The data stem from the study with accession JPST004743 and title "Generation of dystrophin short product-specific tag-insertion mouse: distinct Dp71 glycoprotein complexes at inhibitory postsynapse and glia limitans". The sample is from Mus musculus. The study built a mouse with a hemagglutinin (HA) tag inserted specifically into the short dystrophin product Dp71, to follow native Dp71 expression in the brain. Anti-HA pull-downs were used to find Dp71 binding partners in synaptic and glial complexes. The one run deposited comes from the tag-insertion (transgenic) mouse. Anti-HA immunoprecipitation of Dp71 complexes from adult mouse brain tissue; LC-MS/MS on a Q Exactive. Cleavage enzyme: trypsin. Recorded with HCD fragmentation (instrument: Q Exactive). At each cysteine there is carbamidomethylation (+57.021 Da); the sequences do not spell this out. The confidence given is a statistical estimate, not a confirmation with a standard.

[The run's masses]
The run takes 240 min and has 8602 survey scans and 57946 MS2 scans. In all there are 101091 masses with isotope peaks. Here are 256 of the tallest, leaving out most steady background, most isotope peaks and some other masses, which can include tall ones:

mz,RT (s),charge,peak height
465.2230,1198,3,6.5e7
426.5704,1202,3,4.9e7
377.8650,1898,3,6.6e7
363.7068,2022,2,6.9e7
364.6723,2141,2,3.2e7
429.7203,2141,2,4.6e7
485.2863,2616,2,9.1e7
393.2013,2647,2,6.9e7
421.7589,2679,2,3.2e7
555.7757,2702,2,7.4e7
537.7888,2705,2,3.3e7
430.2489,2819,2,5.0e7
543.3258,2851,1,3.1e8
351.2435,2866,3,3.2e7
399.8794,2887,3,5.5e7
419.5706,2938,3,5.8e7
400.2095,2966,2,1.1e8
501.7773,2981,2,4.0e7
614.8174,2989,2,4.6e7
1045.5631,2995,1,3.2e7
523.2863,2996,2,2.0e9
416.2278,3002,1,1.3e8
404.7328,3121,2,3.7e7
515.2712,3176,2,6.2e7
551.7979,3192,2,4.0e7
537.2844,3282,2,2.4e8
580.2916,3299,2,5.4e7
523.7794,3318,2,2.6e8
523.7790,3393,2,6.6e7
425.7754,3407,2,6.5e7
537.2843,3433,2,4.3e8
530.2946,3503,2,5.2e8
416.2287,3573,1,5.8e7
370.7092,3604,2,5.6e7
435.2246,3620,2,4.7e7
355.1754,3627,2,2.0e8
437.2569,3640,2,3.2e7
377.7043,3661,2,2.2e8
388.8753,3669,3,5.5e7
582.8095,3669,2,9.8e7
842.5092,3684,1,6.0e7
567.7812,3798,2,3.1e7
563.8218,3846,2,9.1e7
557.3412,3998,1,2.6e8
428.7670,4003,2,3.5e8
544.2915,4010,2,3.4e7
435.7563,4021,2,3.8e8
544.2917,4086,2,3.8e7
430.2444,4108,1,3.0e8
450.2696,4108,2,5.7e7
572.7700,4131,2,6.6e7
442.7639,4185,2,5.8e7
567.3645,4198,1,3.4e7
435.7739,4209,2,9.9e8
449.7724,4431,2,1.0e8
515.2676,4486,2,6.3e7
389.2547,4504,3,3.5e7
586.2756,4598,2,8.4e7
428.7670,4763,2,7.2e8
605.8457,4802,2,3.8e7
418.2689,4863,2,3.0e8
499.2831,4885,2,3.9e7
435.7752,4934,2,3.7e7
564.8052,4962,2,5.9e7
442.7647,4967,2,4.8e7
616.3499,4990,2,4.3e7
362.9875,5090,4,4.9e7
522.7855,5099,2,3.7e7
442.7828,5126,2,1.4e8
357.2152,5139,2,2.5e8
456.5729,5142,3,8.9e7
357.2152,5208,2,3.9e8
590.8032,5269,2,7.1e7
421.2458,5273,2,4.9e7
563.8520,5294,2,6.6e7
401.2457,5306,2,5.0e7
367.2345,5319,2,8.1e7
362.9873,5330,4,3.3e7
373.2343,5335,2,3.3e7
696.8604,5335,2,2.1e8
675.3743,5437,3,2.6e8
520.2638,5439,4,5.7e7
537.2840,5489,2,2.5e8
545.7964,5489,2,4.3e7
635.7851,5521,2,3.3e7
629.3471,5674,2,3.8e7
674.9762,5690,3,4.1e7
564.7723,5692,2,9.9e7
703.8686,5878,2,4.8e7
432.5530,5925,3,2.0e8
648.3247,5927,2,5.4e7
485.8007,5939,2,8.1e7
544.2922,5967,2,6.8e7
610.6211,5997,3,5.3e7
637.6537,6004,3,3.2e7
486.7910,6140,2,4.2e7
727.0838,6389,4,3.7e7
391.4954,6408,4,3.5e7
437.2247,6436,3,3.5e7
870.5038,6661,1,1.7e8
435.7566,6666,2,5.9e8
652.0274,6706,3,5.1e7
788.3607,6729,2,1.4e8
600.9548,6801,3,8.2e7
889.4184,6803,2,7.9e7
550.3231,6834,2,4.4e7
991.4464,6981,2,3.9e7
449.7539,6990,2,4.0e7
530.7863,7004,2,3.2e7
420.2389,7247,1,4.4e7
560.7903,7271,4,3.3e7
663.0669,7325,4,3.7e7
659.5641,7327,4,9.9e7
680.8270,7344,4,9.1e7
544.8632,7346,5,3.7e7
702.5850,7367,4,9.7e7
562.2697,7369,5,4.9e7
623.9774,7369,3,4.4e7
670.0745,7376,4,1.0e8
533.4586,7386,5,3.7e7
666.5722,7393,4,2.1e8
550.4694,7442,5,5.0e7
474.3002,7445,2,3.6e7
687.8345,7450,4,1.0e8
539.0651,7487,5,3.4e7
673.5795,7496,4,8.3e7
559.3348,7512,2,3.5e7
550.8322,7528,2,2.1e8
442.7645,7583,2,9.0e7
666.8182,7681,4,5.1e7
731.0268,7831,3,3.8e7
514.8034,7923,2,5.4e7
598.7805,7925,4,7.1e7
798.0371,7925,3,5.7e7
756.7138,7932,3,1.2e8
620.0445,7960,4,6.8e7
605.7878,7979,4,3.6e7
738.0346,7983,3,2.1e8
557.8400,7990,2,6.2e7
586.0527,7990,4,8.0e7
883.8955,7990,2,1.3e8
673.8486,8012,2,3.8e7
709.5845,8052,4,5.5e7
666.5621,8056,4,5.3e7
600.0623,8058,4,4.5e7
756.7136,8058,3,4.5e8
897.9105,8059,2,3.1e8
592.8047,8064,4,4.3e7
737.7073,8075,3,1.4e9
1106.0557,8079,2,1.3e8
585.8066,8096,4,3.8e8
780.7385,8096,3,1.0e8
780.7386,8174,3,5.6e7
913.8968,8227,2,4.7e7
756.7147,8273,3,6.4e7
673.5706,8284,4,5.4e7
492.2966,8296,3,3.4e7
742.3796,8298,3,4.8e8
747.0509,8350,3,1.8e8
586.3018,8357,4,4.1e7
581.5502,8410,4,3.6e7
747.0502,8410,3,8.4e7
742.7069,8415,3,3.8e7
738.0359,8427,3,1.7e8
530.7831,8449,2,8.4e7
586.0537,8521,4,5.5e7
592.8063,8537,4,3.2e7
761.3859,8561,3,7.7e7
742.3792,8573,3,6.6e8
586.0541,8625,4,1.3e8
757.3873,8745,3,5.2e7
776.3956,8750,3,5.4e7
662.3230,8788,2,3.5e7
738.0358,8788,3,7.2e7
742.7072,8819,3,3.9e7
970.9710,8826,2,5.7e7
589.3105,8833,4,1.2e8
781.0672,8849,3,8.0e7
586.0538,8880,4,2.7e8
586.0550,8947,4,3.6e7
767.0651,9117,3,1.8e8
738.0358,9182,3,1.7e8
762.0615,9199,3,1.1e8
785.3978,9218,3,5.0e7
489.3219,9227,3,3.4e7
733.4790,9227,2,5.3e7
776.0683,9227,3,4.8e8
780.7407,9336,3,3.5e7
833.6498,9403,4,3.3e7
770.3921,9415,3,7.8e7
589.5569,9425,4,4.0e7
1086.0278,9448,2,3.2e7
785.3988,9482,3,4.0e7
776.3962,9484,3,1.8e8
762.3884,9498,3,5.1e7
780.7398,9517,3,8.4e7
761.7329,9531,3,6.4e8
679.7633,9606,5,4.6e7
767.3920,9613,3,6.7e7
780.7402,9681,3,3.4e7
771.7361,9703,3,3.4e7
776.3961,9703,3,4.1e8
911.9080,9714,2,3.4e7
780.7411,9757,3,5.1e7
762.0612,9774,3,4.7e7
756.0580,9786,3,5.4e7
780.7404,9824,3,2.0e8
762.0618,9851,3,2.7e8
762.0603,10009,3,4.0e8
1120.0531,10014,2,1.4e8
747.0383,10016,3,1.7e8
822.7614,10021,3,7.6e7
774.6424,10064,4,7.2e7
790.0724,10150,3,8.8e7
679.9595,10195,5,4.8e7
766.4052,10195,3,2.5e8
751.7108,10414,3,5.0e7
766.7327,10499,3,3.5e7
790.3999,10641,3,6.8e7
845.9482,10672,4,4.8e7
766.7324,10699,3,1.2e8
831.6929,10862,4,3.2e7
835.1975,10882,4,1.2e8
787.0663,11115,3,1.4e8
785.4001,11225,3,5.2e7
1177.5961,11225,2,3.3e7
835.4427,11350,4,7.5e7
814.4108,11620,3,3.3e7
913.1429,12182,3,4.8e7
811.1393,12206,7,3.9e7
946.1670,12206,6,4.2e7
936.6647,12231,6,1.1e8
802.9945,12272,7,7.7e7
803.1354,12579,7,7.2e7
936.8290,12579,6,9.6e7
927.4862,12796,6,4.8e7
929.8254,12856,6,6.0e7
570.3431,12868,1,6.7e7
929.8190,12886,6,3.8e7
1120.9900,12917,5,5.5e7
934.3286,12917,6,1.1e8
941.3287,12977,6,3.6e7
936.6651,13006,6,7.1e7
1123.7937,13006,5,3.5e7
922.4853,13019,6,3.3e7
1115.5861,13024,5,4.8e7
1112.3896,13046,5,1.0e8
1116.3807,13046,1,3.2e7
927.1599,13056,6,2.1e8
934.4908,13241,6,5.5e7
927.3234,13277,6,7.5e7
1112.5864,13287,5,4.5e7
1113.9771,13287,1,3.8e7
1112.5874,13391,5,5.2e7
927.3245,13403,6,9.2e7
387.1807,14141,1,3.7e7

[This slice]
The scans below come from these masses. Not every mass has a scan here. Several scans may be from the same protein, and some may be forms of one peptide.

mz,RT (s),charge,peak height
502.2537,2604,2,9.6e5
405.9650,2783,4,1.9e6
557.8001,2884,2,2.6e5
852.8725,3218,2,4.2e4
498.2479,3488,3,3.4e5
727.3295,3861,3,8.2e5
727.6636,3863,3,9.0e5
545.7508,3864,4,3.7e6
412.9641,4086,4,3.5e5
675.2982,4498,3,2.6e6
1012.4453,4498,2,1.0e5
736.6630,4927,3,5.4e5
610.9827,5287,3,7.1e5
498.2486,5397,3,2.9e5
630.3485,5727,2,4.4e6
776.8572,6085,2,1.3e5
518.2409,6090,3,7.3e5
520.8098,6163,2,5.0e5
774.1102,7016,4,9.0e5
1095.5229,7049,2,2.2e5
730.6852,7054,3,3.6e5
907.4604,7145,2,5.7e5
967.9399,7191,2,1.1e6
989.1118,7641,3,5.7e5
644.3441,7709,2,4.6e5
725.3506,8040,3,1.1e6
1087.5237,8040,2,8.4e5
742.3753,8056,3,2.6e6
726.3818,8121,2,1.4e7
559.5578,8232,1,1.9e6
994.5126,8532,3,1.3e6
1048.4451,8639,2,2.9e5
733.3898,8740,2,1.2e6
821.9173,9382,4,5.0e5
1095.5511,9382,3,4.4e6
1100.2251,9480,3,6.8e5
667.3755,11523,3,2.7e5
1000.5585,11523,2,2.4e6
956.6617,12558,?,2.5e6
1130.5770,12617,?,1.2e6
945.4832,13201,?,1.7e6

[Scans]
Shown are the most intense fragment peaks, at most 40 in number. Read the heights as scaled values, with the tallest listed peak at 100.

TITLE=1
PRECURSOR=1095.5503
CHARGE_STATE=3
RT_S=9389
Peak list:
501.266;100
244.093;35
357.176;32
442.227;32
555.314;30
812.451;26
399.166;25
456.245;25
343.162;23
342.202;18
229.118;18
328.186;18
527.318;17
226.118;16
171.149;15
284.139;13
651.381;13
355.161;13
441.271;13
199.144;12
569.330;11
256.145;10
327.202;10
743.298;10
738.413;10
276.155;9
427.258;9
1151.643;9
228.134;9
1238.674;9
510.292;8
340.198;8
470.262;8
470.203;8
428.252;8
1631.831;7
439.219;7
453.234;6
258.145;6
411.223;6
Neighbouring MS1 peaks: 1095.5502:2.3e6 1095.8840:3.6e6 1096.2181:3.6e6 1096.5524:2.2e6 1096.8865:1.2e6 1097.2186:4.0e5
Peak labels:
ion	m/z
a(2)	171.149
b(2)	199.144
internal PQ	226.118
internal VQ	228.134
internal DL	229.118
internal QD	244.093
internal PW-28	256.145
y(2)-18	258.145
y(2)	276.155
internal PW	284.139
b(3)	327.202
internal PNK	340.198
internal DLI	342.202
internal VQD	343.162
internal PQE	355.161
internal QDL	357.176
internal PWD	399.166
b(4)	442.227
internal VQDL	456.245
internal PWDA	470.203
internal QDLI	470.262
y(4)	501.266
a(5)	527.318
b(5)	555.314
internal PNKPTI	651.381
y(7)	812.451
y(10)	1151.643
y(11)	1238.674
y(14)	1631.831
Sequence: VVQDLIPWDAGTDSGVTYESPNKPTIPQEK
Estimated probability: 90%
Source protein: Spondin-1 (Spon1, Q8VCC9)

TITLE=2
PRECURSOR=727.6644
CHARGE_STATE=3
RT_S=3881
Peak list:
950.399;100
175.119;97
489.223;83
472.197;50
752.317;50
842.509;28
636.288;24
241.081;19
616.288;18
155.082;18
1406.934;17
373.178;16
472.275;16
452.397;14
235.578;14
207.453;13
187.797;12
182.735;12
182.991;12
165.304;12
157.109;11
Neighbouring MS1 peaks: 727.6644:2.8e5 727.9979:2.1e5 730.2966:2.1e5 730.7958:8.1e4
Peak labels:
ion	m/z
internal PG	155.082
y(1)-18	157.109
y(1)	175.119
b(3)	373.178
y(4)-17	472.197
y(4)	489.223
y(5)	636.288
y(8)	950.399
Sequence: RSEQLREESDGEQFPGCR as its M+1 isotope
Estimated probability: 75%
Not ruled out: RSEQ[Deamidated]LREESDGEQFPGCR (15%)
The 1 Da shift has two readings: isotope or deamidation.
Source protein: Spondin-1 (Spon1, Q8VCC9)

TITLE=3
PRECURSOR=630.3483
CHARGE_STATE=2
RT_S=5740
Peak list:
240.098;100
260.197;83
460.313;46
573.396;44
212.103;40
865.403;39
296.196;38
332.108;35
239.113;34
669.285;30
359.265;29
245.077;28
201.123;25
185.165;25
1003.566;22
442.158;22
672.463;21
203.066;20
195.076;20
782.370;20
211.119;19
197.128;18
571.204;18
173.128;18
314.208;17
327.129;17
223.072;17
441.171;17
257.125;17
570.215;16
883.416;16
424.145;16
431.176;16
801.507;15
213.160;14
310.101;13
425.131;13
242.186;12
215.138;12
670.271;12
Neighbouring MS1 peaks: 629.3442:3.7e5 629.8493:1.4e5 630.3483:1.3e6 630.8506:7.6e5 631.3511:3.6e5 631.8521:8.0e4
Peak labels:
ion	m/z
internal TV-28	173.128
internal VL-28	185.165
internal LT-18	197.128
internal TV	201.123
internal SD	203.066
internal VL	213.160
internal LT	215.138
b(2)-18	239.113
b(2)-17	240.098
y(2)-18	242.186
internal DE	245.077
b(2)	257.125
y(2)	260.197
internal VLT-18	296.196
internal VLT	314.208
b(3)-17	327.129
internal SDE	332.108
y(3)	359.265
internal SDEV	431.176
b(4)-18	441.171
b(4)-17	442.158
y(4)	460.313
b(5)-18	570.215
b(5)-17	571.204
y(5)	573.396
b(6)-18	669.285
b(6)-17	670.271
y(6)	672.463
b(7)-18	782.370
y(7)	801.507
b(8)-18	883.416
y(9)	1003.566
Sequence: QQSDEVLTVIK
Estimated probability: 99%
Source protein: Spondin-1 (Spon1, Q8VCC9)

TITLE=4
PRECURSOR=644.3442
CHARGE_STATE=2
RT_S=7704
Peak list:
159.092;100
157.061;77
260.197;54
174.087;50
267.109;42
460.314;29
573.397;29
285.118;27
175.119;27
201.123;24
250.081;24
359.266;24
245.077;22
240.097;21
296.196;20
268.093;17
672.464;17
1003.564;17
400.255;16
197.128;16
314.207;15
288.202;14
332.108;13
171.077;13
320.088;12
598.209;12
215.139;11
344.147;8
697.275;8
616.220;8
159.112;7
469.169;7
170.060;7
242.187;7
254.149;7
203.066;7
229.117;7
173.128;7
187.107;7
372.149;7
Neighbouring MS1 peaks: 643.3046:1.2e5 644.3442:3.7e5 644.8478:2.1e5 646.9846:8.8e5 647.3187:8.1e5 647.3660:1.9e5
Against scan 3, this peptide measures about 27.99 Da heavier. Shared peaks include scan 3's y(2), y(3), y(4), y(5), y(6) and y(9). Moved by the same mass: scan 3's b(2) to 285.118.
Peak labels:
ion	m/z
b(1)	157.061
internal TV-28	173.128
internal LT-18	197.128
internal TV	201.123
internal SD	203.066
internal LT	215.139
internal EV	229.117
y(2)-18	242.187
internal DE	245.077
y(2)	260.197
b(2)-18	267.109
b(2)-17	268.093
b(2)	285.118
internal VLT-18	296.196
internal VLT	314.207
internal SDE	332.108
internal DEV	344.147
y(3)	359.266
b(3)	372.149
y(4)	460.314
b(4)-18	469.169
y(5)	573.397
b(5)-18	598.209
b(5)	616.220
y(6)	672.464
b(6)-18	697.275
y(9)	1003.564
Sequence: [Formyl]-QQSDEVLTVIK
Estimated probability: 90%
Source protein: Spondin-1 (Spon1, Q8VCC9)

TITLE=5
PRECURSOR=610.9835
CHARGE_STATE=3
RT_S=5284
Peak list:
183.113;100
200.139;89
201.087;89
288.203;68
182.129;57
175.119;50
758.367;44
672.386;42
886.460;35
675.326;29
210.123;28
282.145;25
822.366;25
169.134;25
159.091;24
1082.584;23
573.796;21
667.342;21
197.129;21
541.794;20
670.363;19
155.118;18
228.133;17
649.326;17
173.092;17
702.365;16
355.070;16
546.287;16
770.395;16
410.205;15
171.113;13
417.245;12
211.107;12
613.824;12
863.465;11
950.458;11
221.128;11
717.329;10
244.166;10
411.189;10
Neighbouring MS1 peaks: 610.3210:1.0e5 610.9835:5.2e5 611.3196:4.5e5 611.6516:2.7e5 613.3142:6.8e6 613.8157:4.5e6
Peak labels:
ion	m/z
internal PV-28	169.134
internal VA	171.113
internal AE-28	173.092
y(1)	175.119
internal PV	197.129
a(2)	200.139
internal AE	201.087
b(2)-18	210.123
b(2)-17	211.107
b(2)	228.133
b(3)-17	282.145
y(2)	288.203
b(4)-18	410.205
b(4)-17	411.189
y(3)	417.245
y(9)-64^2	541.794
y(4)	546.287
y(9)^2	573.796
b(7)-18	667.342
y(12)-64^2	670.363
y(5)	675.326
y(12)^2	702.365
y(13)-17^2	758.367
y(6)	822.366
b(9)-18	863.465
y(7)-64	886.460
y(7)	950.458
y(9)-64	1082.584
Sequence: QVAELGSPVKM[Oxidation]EEEIR
Estimated probability: 99%
Source protein: Spondin-1 (Spon1, Q8VCC9)

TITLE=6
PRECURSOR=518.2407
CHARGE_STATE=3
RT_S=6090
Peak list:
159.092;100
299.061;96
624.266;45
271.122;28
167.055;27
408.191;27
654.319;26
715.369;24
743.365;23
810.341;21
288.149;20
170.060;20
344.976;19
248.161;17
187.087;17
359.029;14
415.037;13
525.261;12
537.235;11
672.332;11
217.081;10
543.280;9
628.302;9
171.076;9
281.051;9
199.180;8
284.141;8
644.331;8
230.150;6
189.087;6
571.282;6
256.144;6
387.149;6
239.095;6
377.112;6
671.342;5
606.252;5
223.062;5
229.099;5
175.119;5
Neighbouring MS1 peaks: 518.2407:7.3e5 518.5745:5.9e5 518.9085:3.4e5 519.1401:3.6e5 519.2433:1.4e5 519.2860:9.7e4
Peak labels:
ion	m/z
imm. W	159.092
internal SE-28	189.087
internal SE	217.081
y(2)-18	230.150
y(2)	248.161
internal PW-28	256.144
b(2)-17	271.122
internal PW	284.141
b(2)	288.149
internal SEC	377.112
y(3)	408.191
y(4)	537.235
b(4)	571.282
y(5)-18	606.252
y(5)	624.266
a(5)	644.331
b(5)-18	654.319
b(5)	672.332
a(6)	715.369
b(6)	743.365
y(6)	810.341
Sequence: MRPWTAWSECTK
Estimated probability: 99%
Source protein: Spondin-1 (Spon1, Q8VCC9)

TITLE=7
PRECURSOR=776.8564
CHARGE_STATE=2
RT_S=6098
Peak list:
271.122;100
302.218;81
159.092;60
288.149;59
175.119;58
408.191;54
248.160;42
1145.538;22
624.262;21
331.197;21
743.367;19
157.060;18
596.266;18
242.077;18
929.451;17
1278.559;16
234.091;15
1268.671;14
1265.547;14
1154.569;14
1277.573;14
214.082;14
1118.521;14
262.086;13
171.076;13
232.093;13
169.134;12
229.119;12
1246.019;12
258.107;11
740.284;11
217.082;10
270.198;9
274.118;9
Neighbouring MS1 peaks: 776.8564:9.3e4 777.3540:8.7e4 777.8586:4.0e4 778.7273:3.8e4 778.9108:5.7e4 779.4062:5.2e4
The same neutral mass as scan 6, at another charge and at about the same time. Recurring here: scan 6's b(2), b(6), y(2), y(3) and y(5).
Peak labels:
ion	m/z
imm. W	159.092
internal SE	217.082
internal CT-28	234.091
y(2)	248.160
internal CT	262.086
b(2)-17	271.122
internal WS	274.118
b(2)	288.149
y(3)	408.191
y(5)	624.262
b(6)	743.367
b(7)	929.451
b(9)	1145.538
y(10)	1265.547
Sequence: MRPWTAWSECTK
Estimated probability: 90%
Source protein: Spondin-1 (Spon1, Q8VCC9)

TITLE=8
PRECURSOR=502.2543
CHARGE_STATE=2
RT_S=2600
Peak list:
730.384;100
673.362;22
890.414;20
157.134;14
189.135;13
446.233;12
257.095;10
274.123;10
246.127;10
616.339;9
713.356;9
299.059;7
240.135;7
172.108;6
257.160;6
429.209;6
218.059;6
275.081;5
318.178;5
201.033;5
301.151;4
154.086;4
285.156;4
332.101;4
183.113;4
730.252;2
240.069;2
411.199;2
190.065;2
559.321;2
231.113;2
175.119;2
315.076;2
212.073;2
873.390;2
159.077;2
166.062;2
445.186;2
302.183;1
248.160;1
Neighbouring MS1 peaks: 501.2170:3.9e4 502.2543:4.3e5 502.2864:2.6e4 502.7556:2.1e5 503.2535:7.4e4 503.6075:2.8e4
Peak labels:
ion	m/z
y(1)-17	172.108
y(1)	189.135
internal CG-28	190.065
internal CG	218.059
a(2)	246.127
b(2)	274.123
internal CGG	275.081
internal GGGI	285.156
y(2)-17	301.151
y(2)	318.178
internal CGGG	332.101
y(3)-17	429.209
b(5)	445.186
y(3)	446.233
y(4)	559.321
y(5)	616.339
y(6)	673.362
y(7)-17	713.356
y(7)	730.384
y(8)-17	873.390
y(8)	890.414
Sequence: LCGGGIQER[Methyl]
Estimated probability: 55%
Not ruled out: LCGGGIQE[Methyl]R (35%)
The fragments leave the site open.
Source protein: Spondin-1 (Spon1, Q8VCC9)

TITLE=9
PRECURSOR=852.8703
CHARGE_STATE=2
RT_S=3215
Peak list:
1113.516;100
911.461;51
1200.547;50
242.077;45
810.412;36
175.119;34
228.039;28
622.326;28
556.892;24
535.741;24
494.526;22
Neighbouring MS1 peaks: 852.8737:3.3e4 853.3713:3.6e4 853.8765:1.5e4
Peak labels:
ion	m/z
y(1)	175.119
b(3)-18	242.077
y(5)	622.326
y(7)	810.412
y(8)	911.461
y(10)	1113.516
y(11)	1200.547
Sequence: GSDGSTSSDTTSNSFVR
Estimated probability: 90%
Source protein: Voltage-dependent L-type calcium channel subunit beta-2 (Cacnb2, Q8CC27)

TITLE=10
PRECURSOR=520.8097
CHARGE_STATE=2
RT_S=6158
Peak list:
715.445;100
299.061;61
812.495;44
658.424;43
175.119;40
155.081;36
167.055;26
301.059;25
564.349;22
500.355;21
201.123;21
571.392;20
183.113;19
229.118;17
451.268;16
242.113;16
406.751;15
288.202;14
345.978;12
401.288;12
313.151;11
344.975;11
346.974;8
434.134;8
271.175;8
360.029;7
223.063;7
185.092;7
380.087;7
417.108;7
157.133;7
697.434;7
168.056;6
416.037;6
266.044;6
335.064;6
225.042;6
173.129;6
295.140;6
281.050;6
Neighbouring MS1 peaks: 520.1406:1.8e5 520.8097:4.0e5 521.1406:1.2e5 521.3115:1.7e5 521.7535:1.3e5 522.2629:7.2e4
Peak labels:
ion	m/z
internal PG	155.081
y(1)	175.119
a(2)	201.123
b(2)	229.118
internal PGS	242.113
y(2)-17	271.175
y(2)	288.202
internal PGSA	313.151
y(3)	401.288
y(8)^2	406.751
y(4)	500.355
y(5)	571.392
y(6)	658.424
y(7)-18	697.434
y(7)	715.445
y(8)	812.495
Sequence: LDPGSAVLLR
Estimated probability: 99%
Source protein: Regulating synaptic membrane exocytosis 1 (Rims1, F6VBV0)

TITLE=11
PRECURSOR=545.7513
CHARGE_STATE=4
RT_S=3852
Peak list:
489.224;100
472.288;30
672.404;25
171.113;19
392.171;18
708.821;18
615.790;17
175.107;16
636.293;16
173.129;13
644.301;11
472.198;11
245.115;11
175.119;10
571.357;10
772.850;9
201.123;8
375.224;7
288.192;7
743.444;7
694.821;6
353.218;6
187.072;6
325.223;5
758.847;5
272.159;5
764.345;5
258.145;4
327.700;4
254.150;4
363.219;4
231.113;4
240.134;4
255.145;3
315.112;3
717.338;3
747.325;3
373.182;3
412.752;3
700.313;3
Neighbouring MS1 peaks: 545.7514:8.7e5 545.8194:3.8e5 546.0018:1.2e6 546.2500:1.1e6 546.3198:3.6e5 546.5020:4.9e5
Peak labels:
ion	m/z
y(1)	175.119
internal GE	187.072
y(4)^2	245.115
internal PGC	315.112
b(3)	373.182
y(3)	392.171
y(4)-17	472.198
y(4)	489.224
b(10)^2	615.790
y(5)	636.293
b(11)^2	644.301
b(12)-17^2	700.313
b(12)^2	708.821
y(6)-17	747.325
y(6)	764.345
b(13)^2	772.850
Sequence: RSEQLREESDGEQFPGCR
Estimated probability: 90%
Source protein: Spondin-1 (Spon1, Q8VCC9)

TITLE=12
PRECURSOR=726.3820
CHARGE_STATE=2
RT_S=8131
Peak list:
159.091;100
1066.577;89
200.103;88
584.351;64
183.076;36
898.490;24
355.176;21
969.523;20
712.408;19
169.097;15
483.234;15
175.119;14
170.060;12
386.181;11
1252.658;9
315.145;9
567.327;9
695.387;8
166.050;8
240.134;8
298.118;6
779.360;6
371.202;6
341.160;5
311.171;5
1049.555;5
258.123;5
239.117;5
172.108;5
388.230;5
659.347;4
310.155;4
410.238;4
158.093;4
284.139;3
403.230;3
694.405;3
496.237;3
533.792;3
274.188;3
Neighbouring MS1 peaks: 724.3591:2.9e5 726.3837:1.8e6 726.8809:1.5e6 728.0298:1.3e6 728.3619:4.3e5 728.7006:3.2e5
Peak labels:
ion	m/z
y(1)-17	158.093
imm. W	159.091
internal PA	169.097
a(2)	172.108
y(1)	175.119
b(2)-17	183.076
b(2)	200.103
internal AW	258.123
y(2)	274.188
internal WP	284.139
internal PVN	311.171
internal QW	315.145
internal WPA	355.176
y(3)-17	371.202
b(3)	386.181
y(3)	388.230
internal PVNV	410.238
b(4)	483.234
y(9)^2	533.792
y(5)-17	567.327
y(5)	584.351
y(6)-17	695.387
y(6)	712.408
y(7)	898.490
y(8)	969.523
y(9)-17	1049.555
y(9)	1066.577
y(10)	1252.658
Sequence: AQWPAWQPVNVR
Estimated probability: 99%
Source protein: Spondin-1 (Spon1, Q8VCC9)

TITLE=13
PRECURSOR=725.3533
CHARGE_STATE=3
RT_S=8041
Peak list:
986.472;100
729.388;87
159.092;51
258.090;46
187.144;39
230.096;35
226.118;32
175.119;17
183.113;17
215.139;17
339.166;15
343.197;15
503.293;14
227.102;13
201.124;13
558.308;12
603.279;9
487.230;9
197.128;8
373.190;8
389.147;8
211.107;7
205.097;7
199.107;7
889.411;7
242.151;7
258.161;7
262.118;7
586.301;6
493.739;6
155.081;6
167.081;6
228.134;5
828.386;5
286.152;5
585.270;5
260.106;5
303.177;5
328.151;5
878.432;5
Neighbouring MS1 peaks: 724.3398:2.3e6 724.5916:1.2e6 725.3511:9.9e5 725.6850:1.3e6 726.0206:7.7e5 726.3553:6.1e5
Peak labels:
ion	m/z
y(1)	175.119
internal TV-18	183.113
a(2)	187.144
b(2)-18	197.128
internal EP-28	199.107
internal TV	201.124
internal FG	205.097
b(2)	215.139
internal PQ	226.118
internal EP	227.102
internal VQ	228.134
internal PC-28	230.096
internal IQ	242.151
internal PC	258.090
internal QM	260.106
internal FGG	262.118
y(2)-17	286.152
y(2)	303.177
internal PET	328.151
b(3)	343.197
internal IQM	373.190
internal QME	389.147
internal PQFGG	487.230
y(8)^2	493.739
y(4)	503.293
b(5)-18	585.270
internal PQFGGV	586.301
b(5)	603.279
y(6)	729.388
b(7)	828.386
y(7)	889.411
y(8)	986.472
Sequence: TIQMEPQFGGVPCPETVQR
Estimated probability: 99%
Source protein: Spondin-1 (Spon1, Q8VCC9)

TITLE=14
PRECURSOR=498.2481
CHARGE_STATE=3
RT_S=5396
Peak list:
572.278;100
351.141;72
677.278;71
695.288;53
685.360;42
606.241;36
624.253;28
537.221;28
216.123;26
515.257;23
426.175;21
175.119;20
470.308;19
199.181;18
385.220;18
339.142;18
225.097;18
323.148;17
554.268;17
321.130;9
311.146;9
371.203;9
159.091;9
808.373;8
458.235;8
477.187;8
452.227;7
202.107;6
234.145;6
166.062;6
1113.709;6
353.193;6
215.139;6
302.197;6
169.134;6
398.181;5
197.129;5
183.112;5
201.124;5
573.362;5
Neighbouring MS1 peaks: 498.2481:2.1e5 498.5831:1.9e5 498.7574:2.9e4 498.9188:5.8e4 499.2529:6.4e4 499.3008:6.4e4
Peak labels:
ion	m/z
imm. W	159.091
internal SH	225.097
y(2)	234.145
a(3)	323.148
b(6)-18^2	339.142
b(3)	351.141
y(3)-18	353.193
y(3)	371.203
b(8)-18^2	452.227
y(4)	458.235
y(5)	515.257
b(4)	537.221
y(6)-18	554.268
y(6)	572.278
b(5)-18	606.241
b(5)	624.253
b(6)-18	677.278
y(7)	685.360
b(6)	695.288
b(7)	808.373
Sequence: [Formyl]-ANHWSAIIGGSHSK
Estimated probability: 90%
Source protein: Spondin-1 (Spon1, Q8VCC9)

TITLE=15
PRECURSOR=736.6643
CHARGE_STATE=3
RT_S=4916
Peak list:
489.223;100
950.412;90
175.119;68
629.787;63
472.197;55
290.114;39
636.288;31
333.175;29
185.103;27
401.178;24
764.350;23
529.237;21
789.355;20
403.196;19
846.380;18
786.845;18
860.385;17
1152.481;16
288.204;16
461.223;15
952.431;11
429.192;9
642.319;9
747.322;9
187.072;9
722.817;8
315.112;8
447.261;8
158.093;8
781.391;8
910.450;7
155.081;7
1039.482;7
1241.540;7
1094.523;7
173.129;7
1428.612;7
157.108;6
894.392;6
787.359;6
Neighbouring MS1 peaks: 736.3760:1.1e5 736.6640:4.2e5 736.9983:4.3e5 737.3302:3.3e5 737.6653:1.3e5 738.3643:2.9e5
Against scan 11, this peptide measures about 27.99 Da heavier. The peaks in common include scan 11's y(1), y(4), y(5) and y(6). Moved by the same mass, divided by the ion's charge: that scan's b(3) to 401.178, b(10)^2 to 629.787, b(12)^2 to 722.817, b(13)^2 to 786.845.
Peak labels:
ion	m/z
internal PG	155.081
a(1)	157.108
y(1)-17	158.093
y(1)	175.119
b(1)	185.103
internal GE	187.072
internal PGC	315.112
b(3)	401.178
y(4)-17	472.197
y(4)	489.223
b(4)	529.237
b(10)^2	629.787
y(5)	636.288
b(5)	642.319
b(12)^2	722.817
y(6)-17	747.322
y(6)	764.350
b(6)-17	781.391
b(13)^2	786.845
b(14)^2	860.385
y(8)	950.412
b(8)-17	1039.482
y(10)	1152.481
b(10)-17	1241.540
Sequence: [Formyl]-RSEQLREESDGEQFPGCR
Estimated probability: 85%
Not ruled out: another sequence or form (15%)
Source protein: Spondin-1 (Spon1, Q8VCC9)

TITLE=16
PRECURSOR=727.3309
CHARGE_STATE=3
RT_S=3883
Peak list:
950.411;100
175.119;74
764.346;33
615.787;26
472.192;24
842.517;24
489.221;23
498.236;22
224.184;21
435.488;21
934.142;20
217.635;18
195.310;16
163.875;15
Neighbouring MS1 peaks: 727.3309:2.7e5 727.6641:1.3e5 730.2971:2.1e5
The same neutral mass as scan 11, at another charge. Recurring here: that scan's b(10)^2, y(1), y(4) and y(6).
Peak labels:
ion	m/z
y(1)	175.119
y(4)-17	472.192
y(4)	489.221
b(10)^2	615.787
y(6)	764.346
y(8)	950.411
Sequence: RSEQLREESDGEQFPGCR
Estimated probability: 60%
Not ruled out: another sequence or form (40%)
Source protein: Spondin-1 (Spon1, Q8VCC9), if the peptide is right

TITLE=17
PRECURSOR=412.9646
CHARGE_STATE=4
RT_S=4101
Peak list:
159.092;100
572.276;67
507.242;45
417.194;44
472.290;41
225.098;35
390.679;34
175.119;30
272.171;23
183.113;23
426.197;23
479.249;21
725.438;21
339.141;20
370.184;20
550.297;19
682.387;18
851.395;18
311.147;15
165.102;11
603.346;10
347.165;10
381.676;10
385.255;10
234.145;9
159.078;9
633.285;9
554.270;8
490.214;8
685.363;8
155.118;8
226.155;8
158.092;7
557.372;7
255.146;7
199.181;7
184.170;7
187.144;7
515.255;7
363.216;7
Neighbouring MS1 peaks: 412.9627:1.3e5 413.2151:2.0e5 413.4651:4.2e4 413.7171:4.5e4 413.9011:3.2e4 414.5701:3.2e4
Compared with scan 14, this peptide measures about 156.11 Da heavier. Shared peaks include scan 14's y(2), y(5), y(6) and y(7). Moved by the same mass: scan 14's b(3) to 507.242 (b(4) here), b(6) to 851.395 (b(7) here).
Peak labels:
ion	m/z
imm. W	159.092
internal SH	225.098
y(2)	234.145
internal GGSH	339.141
b(5)^2	347.165
b(3)	370.184
b(6)-18^2	381.676
b(6)^2	390.679
b(7)-18^2	417.194
b(7)^2	426.197
a(4)	479.249
b(4)-17	490.214
b(4)	507.242
y(5)	515.255
y(6)-18	554.270
y(6)	572.276
y(7)	685.363
b(7)	851.395
Sequence: [Formyl]-RANHWSAIIGGSHSK
Estimated probability: 85%
Not ruled out: another sequence or form (15%)
Source protein: Spondin-1 (Spon1, Q8VCC9)

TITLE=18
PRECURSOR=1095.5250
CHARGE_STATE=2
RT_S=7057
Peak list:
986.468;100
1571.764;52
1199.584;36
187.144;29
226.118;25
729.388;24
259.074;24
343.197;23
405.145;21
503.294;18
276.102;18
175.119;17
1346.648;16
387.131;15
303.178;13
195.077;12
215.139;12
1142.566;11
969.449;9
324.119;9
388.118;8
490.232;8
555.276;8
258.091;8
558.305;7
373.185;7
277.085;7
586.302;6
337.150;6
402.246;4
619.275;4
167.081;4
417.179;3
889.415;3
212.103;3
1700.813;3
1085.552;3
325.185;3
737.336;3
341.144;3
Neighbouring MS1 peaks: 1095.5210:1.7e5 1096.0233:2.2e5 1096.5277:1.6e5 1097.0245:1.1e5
Against scan 13, the neutral mass is about 16.00 Da heavier. The peaks in common include scan 13's b(2), b(3), y(1), y(2), y(4), y(6), y(7) and y(8). Shifted by that mass: that scan's b(5) to 619.275.
Peak labels:
ion	m/z
y(1)	175.119
a(2)	187.144
b(2)	215.139
internal PQ	226.118
internal PC	258.091
internal M[Oxidation]E-18	259.074
internal QM[Oxidation]	276.102
internal M[Oxidation]E	277.085
y(2)	303.178
b(3)-18	325.185
b(3)	343.197
internal PQF	373.185
internal CPE	387.131
y(3)	402.246
internal QM[Oxidation]E	405.145
b(4)	490.232
y(4)	503.294
b(5)-64	555.276
internal PQFGGV	586.302
b(5)	619.275
y(6)	729.388
y(7)	889.415
y(8)-17	969.449
y(8)	986.468
y(10)	1142.566
y(11)	1199.584
y(12)	1346.648
y(14)	1571.764
y(15)	1700.813
Sequence: TIQM[Oxidation]EPQFGGVPCPETVQR
Estimated probability: 99%
Source protein: Spondin-1 (Spon1, Q8VCC9)

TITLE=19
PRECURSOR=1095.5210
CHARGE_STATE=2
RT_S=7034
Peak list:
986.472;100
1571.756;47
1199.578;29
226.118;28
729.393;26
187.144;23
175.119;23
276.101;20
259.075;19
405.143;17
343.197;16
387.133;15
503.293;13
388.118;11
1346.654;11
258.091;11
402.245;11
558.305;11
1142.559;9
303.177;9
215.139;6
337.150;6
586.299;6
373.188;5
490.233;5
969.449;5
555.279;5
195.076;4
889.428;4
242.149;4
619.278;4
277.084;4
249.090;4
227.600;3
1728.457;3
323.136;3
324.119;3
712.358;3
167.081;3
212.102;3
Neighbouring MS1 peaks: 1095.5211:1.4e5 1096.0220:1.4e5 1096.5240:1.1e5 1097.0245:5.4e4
Same precursor as scan 18 and at about the same time. Recurring here: that scan's y(4), y(6), y(7), y(8), y(10), y(11), y(12) and y(14).
Peak labels:
ion	m/z
y(1)	175.119
a(2)	187.144
b(2)	215.139
internal PQ	226.118
internal IQ	242.149
internal M[Oxidation]E-28	249.090
internal PC	258.091
internal M[Oxidation]E-18	259.075
internal QM[Oxidation]	276.101
internal M[Oxidation]E	277.084
y(2)	303.177
b(3)	343.197
internal PQF	373.188
internal CPE	387.133
y(3)	402.245
internal QM[Oxidation]E	405.143
b(4)	490.233
y(4)	503.293
b(5)-64	555.279
internal PQFGGV	586.299
b(5)	619.278
y(6)-17	712.358
y(6)	729.393
y(7)	889.428
y(8)-17	969.449
y(8)	986.472
y(10)	1142.559
y(11)	1199.578
y(12)	1346.654
y(14)	1571.756
Sequence: TIQM[Oxidation]EPQFGGVPCPETVQR
Estimated probability: 99%
Source protein: Spondin-1 (Spon1, Q8VCC9)

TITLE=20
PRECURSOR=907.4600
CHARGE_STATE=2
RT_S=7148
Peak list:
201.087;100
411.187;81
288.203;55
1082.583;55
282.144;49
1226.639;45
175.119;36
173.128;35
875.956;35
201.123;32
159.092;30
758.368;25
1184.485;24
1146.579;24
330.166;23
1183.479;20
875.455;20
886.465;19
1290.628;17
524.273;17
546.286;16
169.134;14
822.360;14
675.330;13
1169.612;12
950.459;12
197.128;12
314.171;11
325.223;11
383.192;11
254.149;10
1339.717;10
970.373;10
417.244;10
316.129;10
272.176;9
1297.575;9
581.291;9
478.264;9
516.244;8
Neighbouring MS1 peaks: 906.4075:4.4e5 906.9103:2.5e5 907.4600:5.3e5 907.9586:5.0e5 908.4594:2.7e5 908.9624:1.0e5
Compared with scan 5, the neutral mass is about 17.02 Da lighter. The peaks in common include scan 5's y(1), y(2), y(3), y(4), y(5), y(6) and y(7).
Peak labels:
ion	m/z
internal PV-28	169.134
y(1)	175.119
internal PV	197.128
internal AE	201.087
a(3)	254.149
b(3)	282.144
y(2)	288.203
internal AEL	314.171
internal PVK	325.223
a(4)	383.192
b(4)	411.187
y(3)	417.244
b(5)	524.273
y(4)	546.286
b(6)	581.291
y(5)	675.330
y(13)-17^2	758.368
y(6)	822.360
prec-64^2	875.455
prec-64^2 13C	875.956
y(7)-64	886.465
y(7)	950.459
y(9)-64	1082.583
y(9)	1146.579
y(10)-64	1169.612
y(11)-64	1226.639
y(11)	1290.628
y(12)-64	1339.717
Sequence: [Gln->pyro-Glu]-QVAELGSPVKM[Oxidation]EEEIR
Estimated probability: 99%
Source protein: Spondin-1 (Spon1, Q8VCC9)

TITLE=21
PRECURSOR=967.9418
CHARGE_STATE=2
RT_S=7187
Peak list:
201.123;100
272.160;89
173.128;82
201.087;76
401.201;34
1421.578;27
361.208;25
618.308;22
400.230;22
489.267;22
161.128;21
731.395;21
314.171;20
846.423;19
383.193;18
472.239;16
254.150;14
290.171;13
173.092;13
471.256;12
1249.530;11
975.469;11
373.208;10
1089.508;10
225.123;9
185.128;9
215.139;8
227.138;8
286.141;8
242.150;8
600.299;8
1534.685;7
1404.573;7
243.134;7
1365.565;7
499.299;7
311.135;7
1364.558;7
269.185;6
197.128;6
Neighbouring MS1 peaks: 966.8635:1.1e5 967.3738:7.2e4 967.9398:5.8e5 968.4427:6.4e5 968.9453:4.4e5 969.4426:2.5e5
Peak labels:
ion	m/z
y(1)	161.128
internal AE-28	173.092
a(2)	173.128
internal LA	185.128
internal AE	201.087
b(2)	201.123
internal EL-28	215.139
internal EL-18	225.123
internal EL	243.134
b(3)-18	254.150
b(3)	272.160
internal LGD	286.141
y(2)	290.171
internal LAE	314.171
y(3)	361.208
a(4)	373.208
b(4)-18	383.193
b(4)	401.201
y(4)-18	471.256
y(4)-17	472.239
y(4)	489.267
y(5)-18	600.299
y(5)	618.308
y(6)	731.395
y(7)	846.423
y(8)	975.469
y(9)	1089.508
y(10)	1249.530
y(11)	1364.558
y(11) 13C	1365.565
y(12)-17	1404.573
y(12)	1421.578
y(13)	1534.685
Sequence: SLAELGDCNEDLEQAEK[Methyl]
Estimated probability: 45%
Not ruled out: SLAELGDCNEDLEQAE[Methyl]K (40%)
The fragments leave the site open.
Source protein: Spondin-1 (Spon1, Q8VCC9)

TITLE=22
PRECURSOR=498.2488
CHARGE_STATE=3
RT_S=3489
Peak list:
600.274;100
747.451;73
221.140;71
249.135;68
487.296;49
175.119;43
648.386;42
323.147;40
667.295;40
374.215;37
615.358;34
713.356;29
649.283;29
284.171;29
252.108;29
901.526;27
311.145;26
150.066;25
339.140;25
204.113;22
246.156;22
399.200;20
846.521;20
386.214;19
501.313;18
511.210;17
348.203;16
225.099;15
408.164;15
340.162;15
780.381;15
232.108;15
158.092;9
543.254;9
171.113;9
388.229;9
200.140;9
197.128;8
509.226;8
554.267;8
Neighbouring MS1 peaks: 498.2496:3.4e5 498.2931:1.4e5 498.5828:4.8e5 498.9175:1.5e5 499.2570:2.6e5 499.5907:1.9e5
Peak labels:
ion	m/z
a(2)	158.092
b(3)	323.147
internal GGSH	339.140
y(3)	399.200
b(4)	509.226
y(5)	543.254
y(6)	600.274
b(6)-18	649.283
b(6)	667.295
y(7)	713.356
b(7)	780.381
Sequence: ANHWSAIIGGSHS[Formyl]K
Estimated probability: 80%
Not ruled out: ANHWSAIIGGS[Formyl]HSK (5%); another sequence or form (15%)
The fragments leave the site open.
Source protein: Spondin-1 (Spon1, Q8VCC9)

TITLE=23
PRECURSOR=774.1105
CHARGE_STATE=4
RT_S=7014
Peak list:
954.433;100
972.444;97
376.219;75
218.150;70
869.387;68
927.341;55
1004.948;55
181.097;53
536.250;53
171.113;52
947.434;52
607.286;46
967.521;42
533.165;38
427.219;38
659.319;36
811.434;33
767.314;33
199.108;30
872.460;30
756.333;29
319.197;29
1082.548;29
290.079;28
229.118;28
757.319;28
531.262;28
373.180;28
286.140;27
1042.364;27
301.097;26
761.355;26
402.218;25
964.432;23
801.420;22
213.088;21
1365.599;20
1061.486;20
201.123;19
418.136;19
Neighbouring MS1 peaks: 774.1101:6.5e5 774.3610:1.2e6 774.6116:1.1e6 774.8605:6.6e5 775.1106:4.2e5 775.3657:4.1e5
Peak labels:
ion	m/z
internal PT-28	171.113
internal PT-18	181.097
internal PT	199.108
y(2)-17	201.123
internal DP	213.088
y(2)	218.150
internal LD	229.118
internal LDG	286.140
internal CE	290.079
y(3)	319.197
internal TDR	373.180
y(4)	376.219
b(3)	402.218
internal CEQ	418.136
internal DPTL	427.219
b(4)	531.262
internal CEQD	533.165
y(5)	536.250
y(6)	607.286
b(5)	659.319
b(6)-18	756.333
b(6)-17	757.319
y(13)^2	761.355
y(7)	767.314
y(15)^2	869.387
y(8)	927.341
y(17)^2	947.434
b(8)-18	954.433
b(8)	972.444
y(18)^2	1004.948
y(9)	1042.364
y(19)^2	1061.486
y(12)	1365.599
Sequence: KLCEQDPTLDGVTDRPILDCCACGTAK
Estimated probability: 99%
Source protein: Spondin-1 (Spon1, Q8VCC9)

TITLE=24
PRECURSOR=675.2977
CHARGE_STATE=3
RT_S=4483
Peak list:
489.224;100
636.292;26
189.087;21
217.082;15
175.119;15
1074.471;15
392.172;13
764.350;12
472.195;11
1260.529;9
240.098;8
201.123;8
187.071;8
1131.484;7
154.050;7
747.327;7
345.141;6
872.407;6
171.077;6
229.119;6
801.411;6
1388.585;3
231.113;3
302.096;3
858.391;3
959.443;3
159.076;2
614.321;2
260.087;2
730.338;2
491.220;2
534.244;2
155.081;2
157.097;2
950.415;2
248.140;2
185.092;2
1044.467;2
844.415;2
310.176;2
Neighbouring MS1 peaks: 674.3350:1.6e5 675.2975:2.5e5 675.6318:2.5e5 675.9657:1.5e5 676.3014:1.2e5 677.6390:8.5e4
Compared with scan 11, the neutral mass is about 156.10 Da lighter. Recurring here: scan 11's y(1), y(3), y(4), y(5) and y(6). Shifted by that mass: that scan's b(3) to 217.082 (b(2) here).
Peak labels:
ion	m/z
internal PG	155.081
internal GE-28	159.076
y(1)	175.119
internal GE	187.071
a(2)	189.087
b(2)	217.082
internal SDG	260.087
internal DGE	302.096
b(3)	345.141
y(3)	392.172
y(4)-17	472.195
y(4)	489.224
b(5)	614.321
y(5)	636.292
y(6)-17	747.327
y(6)	764.350
a(7)	844.415
b(7)	872.407
y(8)	950.415
b(8)	959.443
b(9)	1074.471
b(10)	1131.484
b(11)	1260.529
b(12)	1388.585
Sequence: SEQLREESDGEQFPGCR
Estimated probability: 99%
Source protein: Spondin-1 (Spon1, Q8VCC9)

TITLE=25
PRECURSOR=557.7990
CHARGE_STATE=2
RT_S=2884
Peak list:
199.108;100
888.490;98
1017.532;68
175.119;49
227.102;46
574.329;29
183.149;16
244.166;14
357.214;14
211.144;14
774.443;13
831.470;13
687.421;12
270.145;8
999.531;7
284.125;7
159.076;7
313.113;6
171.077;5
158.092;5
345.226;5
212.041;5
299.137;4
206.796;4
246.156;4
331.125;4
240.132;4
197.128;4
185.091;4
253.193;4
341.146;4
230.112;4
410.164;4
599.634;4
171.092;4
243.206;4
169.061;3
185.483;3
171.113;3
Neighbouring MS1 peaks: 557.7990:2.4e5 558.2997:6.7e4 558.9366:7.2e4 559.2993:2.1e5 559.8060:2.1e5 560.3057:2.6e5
Peak labels:
ion	m/z
y(1)-17	158.092
internal VA	171.113
y(1)	175.119
a(2)	199.108
b(2)	227.102
internal TQ	230.112
y(2)	246.156
b(3)	284.125
internal EGGS	331.125
b(4)	341.146
y(3)	345.226
b(5)-18	410.164
y(5)	574.329
y(6)	687.421
y(7)	774.443
y(8)	831.470
y(9)	888.490
y(10)-18	999.531
y(10)	1017.532
Sequence: PEGGSITQVAR
Estimated probability: 99%
Source protein: Spondin-1 (Spon1, Q8VCC9)

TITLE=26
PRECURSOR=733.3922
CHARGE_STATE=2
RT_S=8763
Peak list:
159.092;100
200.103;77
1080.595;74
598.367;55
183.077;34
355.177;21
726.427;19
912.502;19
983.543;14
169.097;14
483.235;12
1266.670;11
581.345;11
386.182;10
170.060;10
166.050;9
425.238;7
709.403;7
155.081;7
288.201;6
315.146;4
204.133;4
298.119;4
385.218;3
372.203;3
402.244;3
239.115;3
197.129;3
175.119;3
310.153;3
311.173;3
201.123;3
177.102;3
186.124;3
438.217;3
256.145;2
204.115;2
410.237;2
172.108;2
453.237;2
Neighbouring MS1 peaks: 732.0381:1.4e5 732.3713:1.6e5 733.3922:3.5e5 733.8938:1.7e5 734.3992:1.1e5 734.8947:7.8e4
Against scan 12, the neutral mass is about 14.02 Da heavier. The peaks in common include that scan's b(2), b(3) and b(4). Moved by the same mass: that scan's y(2) to 288.201, y(3) to 402.244, y(5) to 598.367, y(6) to 726.427, y(7) to 912.502.
Peak labels:
ion	m/z
imm. W	159.092
internal PA	169.097
a(2)	172.108
b(2)-17	183.077
internal PV	197.129
b(2)	200.103
y(2)	288.201
internal PVN	311.173
internal QW	315.146
internal WPA	355.177
y(3)-17	385.218
b(3)	386.182
y(3)	402.244
internal PVNV	410.237
b(4)	483.235
y(5)-17	581.345
y(5)	598.367
y(6)-17	709.403
y(6)	726.427
y(7)	912.502
y(8)	983.543
y(9)	1080.595
y(10)	1266.670
Sequence: AQWPAWQPVNVR[Methyl]
Estimated probability: 85%
Not ruled out: another sequence or form (15%)
Source protein: Spondin-1 (Spon1, Q8VCC9)

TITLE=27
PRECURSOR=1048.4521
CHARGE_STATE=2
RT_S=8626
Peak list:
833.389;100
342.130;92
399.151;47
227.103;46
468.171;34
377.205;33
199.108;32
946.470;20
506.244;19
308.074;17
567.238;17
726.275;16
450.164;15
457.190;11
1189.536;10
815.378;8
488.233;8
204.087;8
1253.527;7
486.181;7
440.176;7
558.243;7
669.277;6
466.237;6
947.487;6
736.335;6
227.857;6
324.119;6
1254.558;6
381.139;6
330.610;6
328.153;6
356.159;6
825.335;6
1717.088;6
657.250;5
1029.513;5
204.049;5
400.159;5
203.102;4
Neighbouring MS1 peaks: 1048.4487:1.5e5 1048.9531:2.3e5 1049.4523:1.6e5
Peak labels:
ion	m/z
internal PT	199.108
internal PE	227.103
internal CM[Oxidation]	308.074
internal PED-18	324.119
internal PED	342.130
b(3)	356.159
y(3)	377.205
internal PEDG	399.151
internal PTEE	457.190
b(4)-17	468.171
internal PEDGS	486.181
y(4)-18	488.233
y(4)	506.244
internal PTEET	558.243
b(6)	657.250
b(7)-18	726.275
y(6)	736.335
y(7)-18	815.378
b(8)-18	825.335
y(7)	833.389
y(8)	946.470
y(9)-64	1029.513
y(10)-64	1189.536
y(10)	1253.527
Sequence: [Gln->pyro-Glu]-QFPEDGSVCM[Oxidation]LPTEETEK
Estimated probability: 90%
Source protein: Spondin-1 (Spon1, Q8VCC9)

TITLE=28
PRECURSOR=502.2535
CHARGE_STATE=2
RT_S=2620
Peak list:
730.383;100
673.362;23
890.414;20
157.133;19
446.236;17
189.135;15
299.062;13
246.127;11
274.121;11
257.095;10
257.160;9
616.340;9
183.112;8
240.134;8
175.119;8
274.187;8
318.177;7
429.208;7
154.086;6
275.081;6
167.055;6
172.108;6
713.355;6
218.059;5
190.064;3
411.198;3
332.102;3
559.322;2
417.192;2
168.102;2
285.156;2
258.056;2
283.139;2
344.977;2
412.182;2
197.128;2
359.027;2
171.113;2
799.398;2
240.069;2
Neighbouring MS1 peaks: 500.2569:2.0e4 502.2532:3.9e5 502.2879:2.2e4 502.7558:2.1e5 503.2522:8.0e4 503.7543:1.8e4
Peak labels:
ion	m/z
internal GI	171.113
y(1)	175.119
internal CG-28	190.064
internal CG	218.059
a(2)	246.127
b(2)	274.121
internal CGG	275.081
internal GGGI	285.156
y(2)	318.177
internal CGGG	332.102
y(3)-17	429.208
y(3)	446.236
y(4)	559.322
y(5)	616.340
y(6)	673.362
y(7)-17	713.355
y(7)	730.383
y(8)	890.414
Sequence: LCGGGIQE[Methyl]R
Estimated probability: 50%
Not ruled out: LCGGGIQER[Methyl] (40%)
The fragments leave the site open.
Source protein: Spondin-1 (Spon1, Q8VCC9)

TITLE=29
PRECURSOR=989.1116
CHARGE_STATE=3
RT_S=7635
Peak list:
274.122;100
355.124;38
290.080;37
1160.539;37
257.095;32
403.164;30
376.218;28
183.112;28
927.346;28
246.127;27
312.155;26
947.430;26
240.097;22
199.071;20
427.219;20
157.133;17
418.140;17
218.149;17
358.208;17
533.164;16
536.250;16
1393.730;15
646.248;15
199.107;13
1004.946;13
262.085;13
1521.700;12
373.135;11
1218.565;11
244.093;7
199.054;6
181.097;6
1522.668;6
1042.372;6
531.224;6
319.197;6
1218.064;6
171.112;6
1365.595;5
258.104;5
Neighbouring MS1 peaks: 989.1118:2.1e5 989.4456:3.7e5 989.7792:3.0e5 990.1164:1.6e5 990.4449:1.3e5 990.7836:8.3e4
Compared with scan 23, the neutral mass is about 128.10 Da lighter. Recurring here: scan 23's y(3), y(4), y(5), y(8), y(9), y(12), y(17)^2 and y(18)^2. Moved by the same mass: that scan's b(3) to 274.122 (b(2) here), b(4) to 403.164 (b(3) here), b(5) to 531.224 (b(4) here).
Peak labels:
ion	m/z
internal PT-28	171.112
internal PT-18	181.097
internal PT	199.107
y(2)	218.149
internal QD	244.093
a(2)	246.127
internal CE-28	262.085
b(2)	274.122
internal CE	290.080
y(3)	319.197
internal EQD-18	355.124
y(4)-18	358.208
internal EQD	373.135
y(4)	376.218
b(3)	403.164
internal CEQ	418.140
internal DPTL	427.219
b(4)	531.224
internal CEQD	533.164
y(5)	536.250
b(5)	646.248
y(8)	927.346
y(17)^2	947.430
y(18)^2	1004.946
y(9)	1042.372
y(21)^2	1160.539
y(12)	1365.595
y(13)	1521.700
Sequence: LCEQDPTLDGVTDRPILDCCACGTAK
Estimated probability: 99%
Source protein: Spondin-1 (Spon1, Q8VCC9)

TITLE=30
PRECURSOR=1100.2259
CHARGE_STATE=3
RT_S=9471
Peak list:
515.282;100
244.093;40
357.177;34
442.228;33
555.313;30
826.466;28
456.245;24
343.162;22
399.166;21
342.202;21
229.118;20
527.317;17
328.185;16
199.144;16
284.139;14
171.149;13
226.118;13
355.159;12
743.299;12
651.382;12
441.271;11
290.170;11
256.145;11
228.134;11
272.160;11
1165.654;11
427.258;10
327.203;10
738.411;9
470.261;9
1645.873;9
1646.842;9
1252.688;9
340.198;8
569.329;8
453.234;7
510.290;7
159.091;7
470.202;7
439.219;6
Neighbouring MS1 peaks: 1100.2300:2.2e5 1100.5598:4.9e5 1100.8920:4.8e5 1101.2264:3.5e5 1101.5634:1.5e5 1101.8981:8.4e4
Peak labels:
ion	m/z
imm. W	159.091
a(2)	171.149
b(2)	199.144
internal PQ	226.118
internal VQ	228.134
internal DL	229.118
internal QD	244.093
internal PW-28	256.145
y(2)-18	272.160
internal PW	284.139
y(2)	290.170
b(3)	327.203
internal PNK	340.198
internal DLI	342.202
internal VQD	343.162
internal QDL	357.177
internal PWD	399.166
b(4)	442.228
internal VQDL	456.245
internal PWDA	470.202
internal QDLI	470.261
y(4)	515.282
a(5)	527.317
b(5)	555.313
internal PNKPTI	651.382
y(7)	826.466
y(10)	1165.654
y(11)	1252.688
Sequence: VVQDLIPWDAGTDSGVTYESPNKPTIPQE[Methyl]K
Estimated probability: 35%
Not ruled out: another sequence or form (65%)
Source protein: Spondin-1 (Spon1, Q8VCC9), if the peptide is right

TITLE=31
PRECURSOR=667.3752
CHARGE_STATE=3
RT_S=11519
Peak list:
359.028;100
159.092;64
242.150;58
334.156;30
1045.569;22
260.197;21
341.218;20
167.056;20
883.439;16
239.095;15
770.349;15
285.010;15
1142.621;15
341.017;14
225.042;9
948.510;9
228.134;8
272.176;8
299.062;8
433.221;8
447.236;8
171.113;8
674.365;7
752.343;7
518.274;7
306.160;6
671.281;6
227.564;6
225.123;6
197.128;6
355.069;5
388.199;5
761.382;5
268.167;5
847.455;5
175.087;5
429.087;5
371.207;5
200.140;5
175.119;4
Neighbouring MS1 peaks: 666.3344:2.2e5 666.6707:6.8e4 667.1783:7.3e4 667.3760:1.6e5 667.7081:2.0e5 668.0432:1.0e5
Peak labels:
ion	m/z
imm. W	159.092
b(2)-17	225.123
b(2)	242.150
y(2)	260.197
b(3)	341.218
internal WIA	371.207
internal VFW	433.221
internal FWI	447.236
internal FWIA	518.274
b(5)	674.365
y(9)	948.510
y(10)	1045.569
y(11)	1142.621
Sequence: IQVFWIAPPTGTGCVILK
Estimated probability: 90%
Source protein: Spondin-1 (Spon1, Q8VCC9)

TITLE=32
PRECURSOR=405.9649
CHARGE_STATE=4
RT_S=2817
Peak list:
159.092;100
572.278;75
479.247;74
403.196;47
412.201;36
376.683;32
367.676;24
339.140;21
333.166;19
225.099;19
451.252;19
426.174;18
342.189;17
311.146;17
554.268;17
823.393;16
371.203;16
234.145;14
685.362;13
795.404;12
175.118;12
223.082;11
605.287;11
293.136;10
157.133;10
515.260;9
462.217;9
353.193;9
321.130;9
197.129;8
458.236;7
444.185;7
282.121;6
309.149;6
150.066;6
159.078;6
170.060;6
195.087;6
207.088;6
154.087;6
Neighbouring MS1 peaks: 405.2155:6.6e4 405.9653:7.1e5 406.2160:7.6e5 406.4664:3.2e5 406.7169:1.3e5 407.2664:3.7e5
Relative to scan 17, the neutral mass is about 28.00 Da lighter. Recurring here: scan 17's y(2), y(5), y(6) and y(7). Shifted by that mass, divided by the ion's charge: that scan's b(3) to 342.189, b(4) to 479.247, b(5)^2 to 333.166, b(6)^2 to 376.683, b(7) to 823.393.
Peak labels:
ion	m/z
internal SA	159.078
imm. W	159.092
internal SH-18	207.088
internal SH	225.099
y(2)	234.145
internal GSH	282.121
b(5)^2	333.166
internal GGSH	339.140
b(3)	342.189
y(3)-18	353.193
b(6)-18^2	367.676
y(3)	371.203
b(6)^2	376.683
b(7)-18^2	403.196
b(7)^2	412.201
a(4)	451.252
y(4)	458.236
b(4)-17	462.217
b(4)	479.247
y(5)	515.260
y(6)-18	554.268
y(6)	572.278
y(7)	685.362
a(7)	795.404
b(7)	823.393
Sequence: RANHWSAIIGGSHSK
Estimated probability: 99%
Source protein: Spondin-1 (Spon1, Q8VCC9)

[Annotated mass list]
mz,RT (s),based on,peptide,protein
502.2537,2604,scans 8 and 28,LCGGGIQER[Methyl] (site uncertain),Spon1
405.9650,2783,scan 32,RANHWSAIIGGSHSK,Spon1
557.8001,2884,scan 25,PEGGSITQVAR,Spon1
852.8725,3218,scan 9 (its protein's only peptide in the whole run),GSDGSTSSDTTSNSFVR,Cacnb2 (rests on one peptide)
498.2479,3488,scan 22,ANHWSAIIGGSHS[Formyl]K (site uncertain),Spon1
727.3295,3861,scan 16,RSEQLREESDGEQFPGCR (uncertain),"Spon1, if the peptide is right"
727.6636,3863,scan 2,RSEQLREESDGEQFPGCR as its M+1 isotope (uncertain),Spon1
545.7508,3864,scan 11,RSEQLREESDGEQFPGCR,Spon1
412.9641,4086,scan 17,[Formyl]-RANHWSAIIGGSHSK,Spon1
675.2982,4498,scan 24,SEQLREESDGEQFPGCR,Spon1
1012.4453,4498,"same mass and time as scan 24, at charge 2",SEQLREESDGEQFPGCR,Spon1
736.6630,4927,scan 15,[Formyl]-RSEQLREESDGEQFPGCR,Spon1
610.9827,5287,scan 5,QVAELGSPVKM[Oxidation]EEEIR,Spon1
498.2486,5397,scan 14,[Formyl]-ANHWSAIIGGSHSK,Spon1
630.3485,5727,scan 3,QQSDEVLTVIK,Spon1
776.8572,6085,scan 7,MRPWTAWSECTK,Spon1
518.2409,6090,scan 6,MRPWTAWSECTK,Spon1
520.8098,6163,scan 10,LDPGSAVLLR,Rims1
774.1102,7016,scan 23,KLCEQDPTLDGVTDRPILDCCACGTAK,Spon1
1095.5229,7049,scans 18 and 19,TIQM[Oxidation]EPQFGGVPCPETVQR,Spon1
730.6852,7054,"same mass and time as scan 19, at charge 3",TIQM[Oxidation]EPQFGGVPCPETVQR,Spon1
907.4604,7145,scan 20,[Gln->pyro-Glu]-QVAELGSPVKM[Oxidation]EEEIR,Spon1
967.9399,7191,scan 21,SLAELGDCNEDLEQAEK[Methyl] (site uncertain),Spon1
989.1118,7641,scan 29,LCEQDPTLDGVTDRPILDCCACGTAK,Spon1
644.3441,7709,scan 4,[Formyl]-QQSDEVLTVIK,Spon1
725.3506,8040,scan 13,TIQMEPQFGGVPCPETVQR,Spon1
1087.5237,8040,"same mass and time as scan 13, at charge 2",TIQMEPQFGGVPCPETVQR,Spon1
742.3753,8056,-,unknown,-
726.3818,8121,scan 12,AQWPAWQPVNVR,Spon1
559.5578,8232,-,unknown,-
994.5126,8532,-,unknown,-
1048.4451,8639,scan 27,[Gln->pyro-Glu]-QFPEDGSVCM[Oxidation]LPTEETEK,Spon1
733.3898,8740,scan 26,AQWPAWQPVNVR[Methyl],Spon1
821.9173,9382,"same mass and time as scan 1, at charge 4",VVQDLIPWDAGTDSGVTYESPNKPTIPQEK,Spon1
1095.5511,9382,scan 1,VVQDLIPWDAGTDSGVTYESPNKPTIPQEK,Spon1
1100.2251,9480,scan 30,VVQDLIPWDAGTDSGVTYESPNKPTIPQE[Methyl]K (only a guess),"Spon1, if the peptide is right"
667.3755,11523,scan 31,IQVFWIAPPTGTGCVILK,Spon1
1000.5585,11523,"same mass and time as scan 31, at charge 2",IQVFWIAPPTGTGCVILK,Spon1
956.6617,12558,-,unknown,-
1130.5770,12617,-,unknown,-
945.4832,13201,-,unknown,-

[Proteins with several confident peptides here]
- Scans 1, 2, 3, 4, 5, 6, 7, 8, 11, 12, 13, 14, 15, 17, 18, 19, 20, 21, 22, 23, 24, 25, 26, 27, 28, 29, 31 and 32: 17 peptides of Spondin-1 (Spon1, Q8VCC9). These scans cover residues 143-160, 180-206, 227-241, 258-284, 287-298, 346-375, 392-402, 530-547, 643-659, 694-712 and 739-777 of its 807 residues. Scans 16 and 30 may belong here too.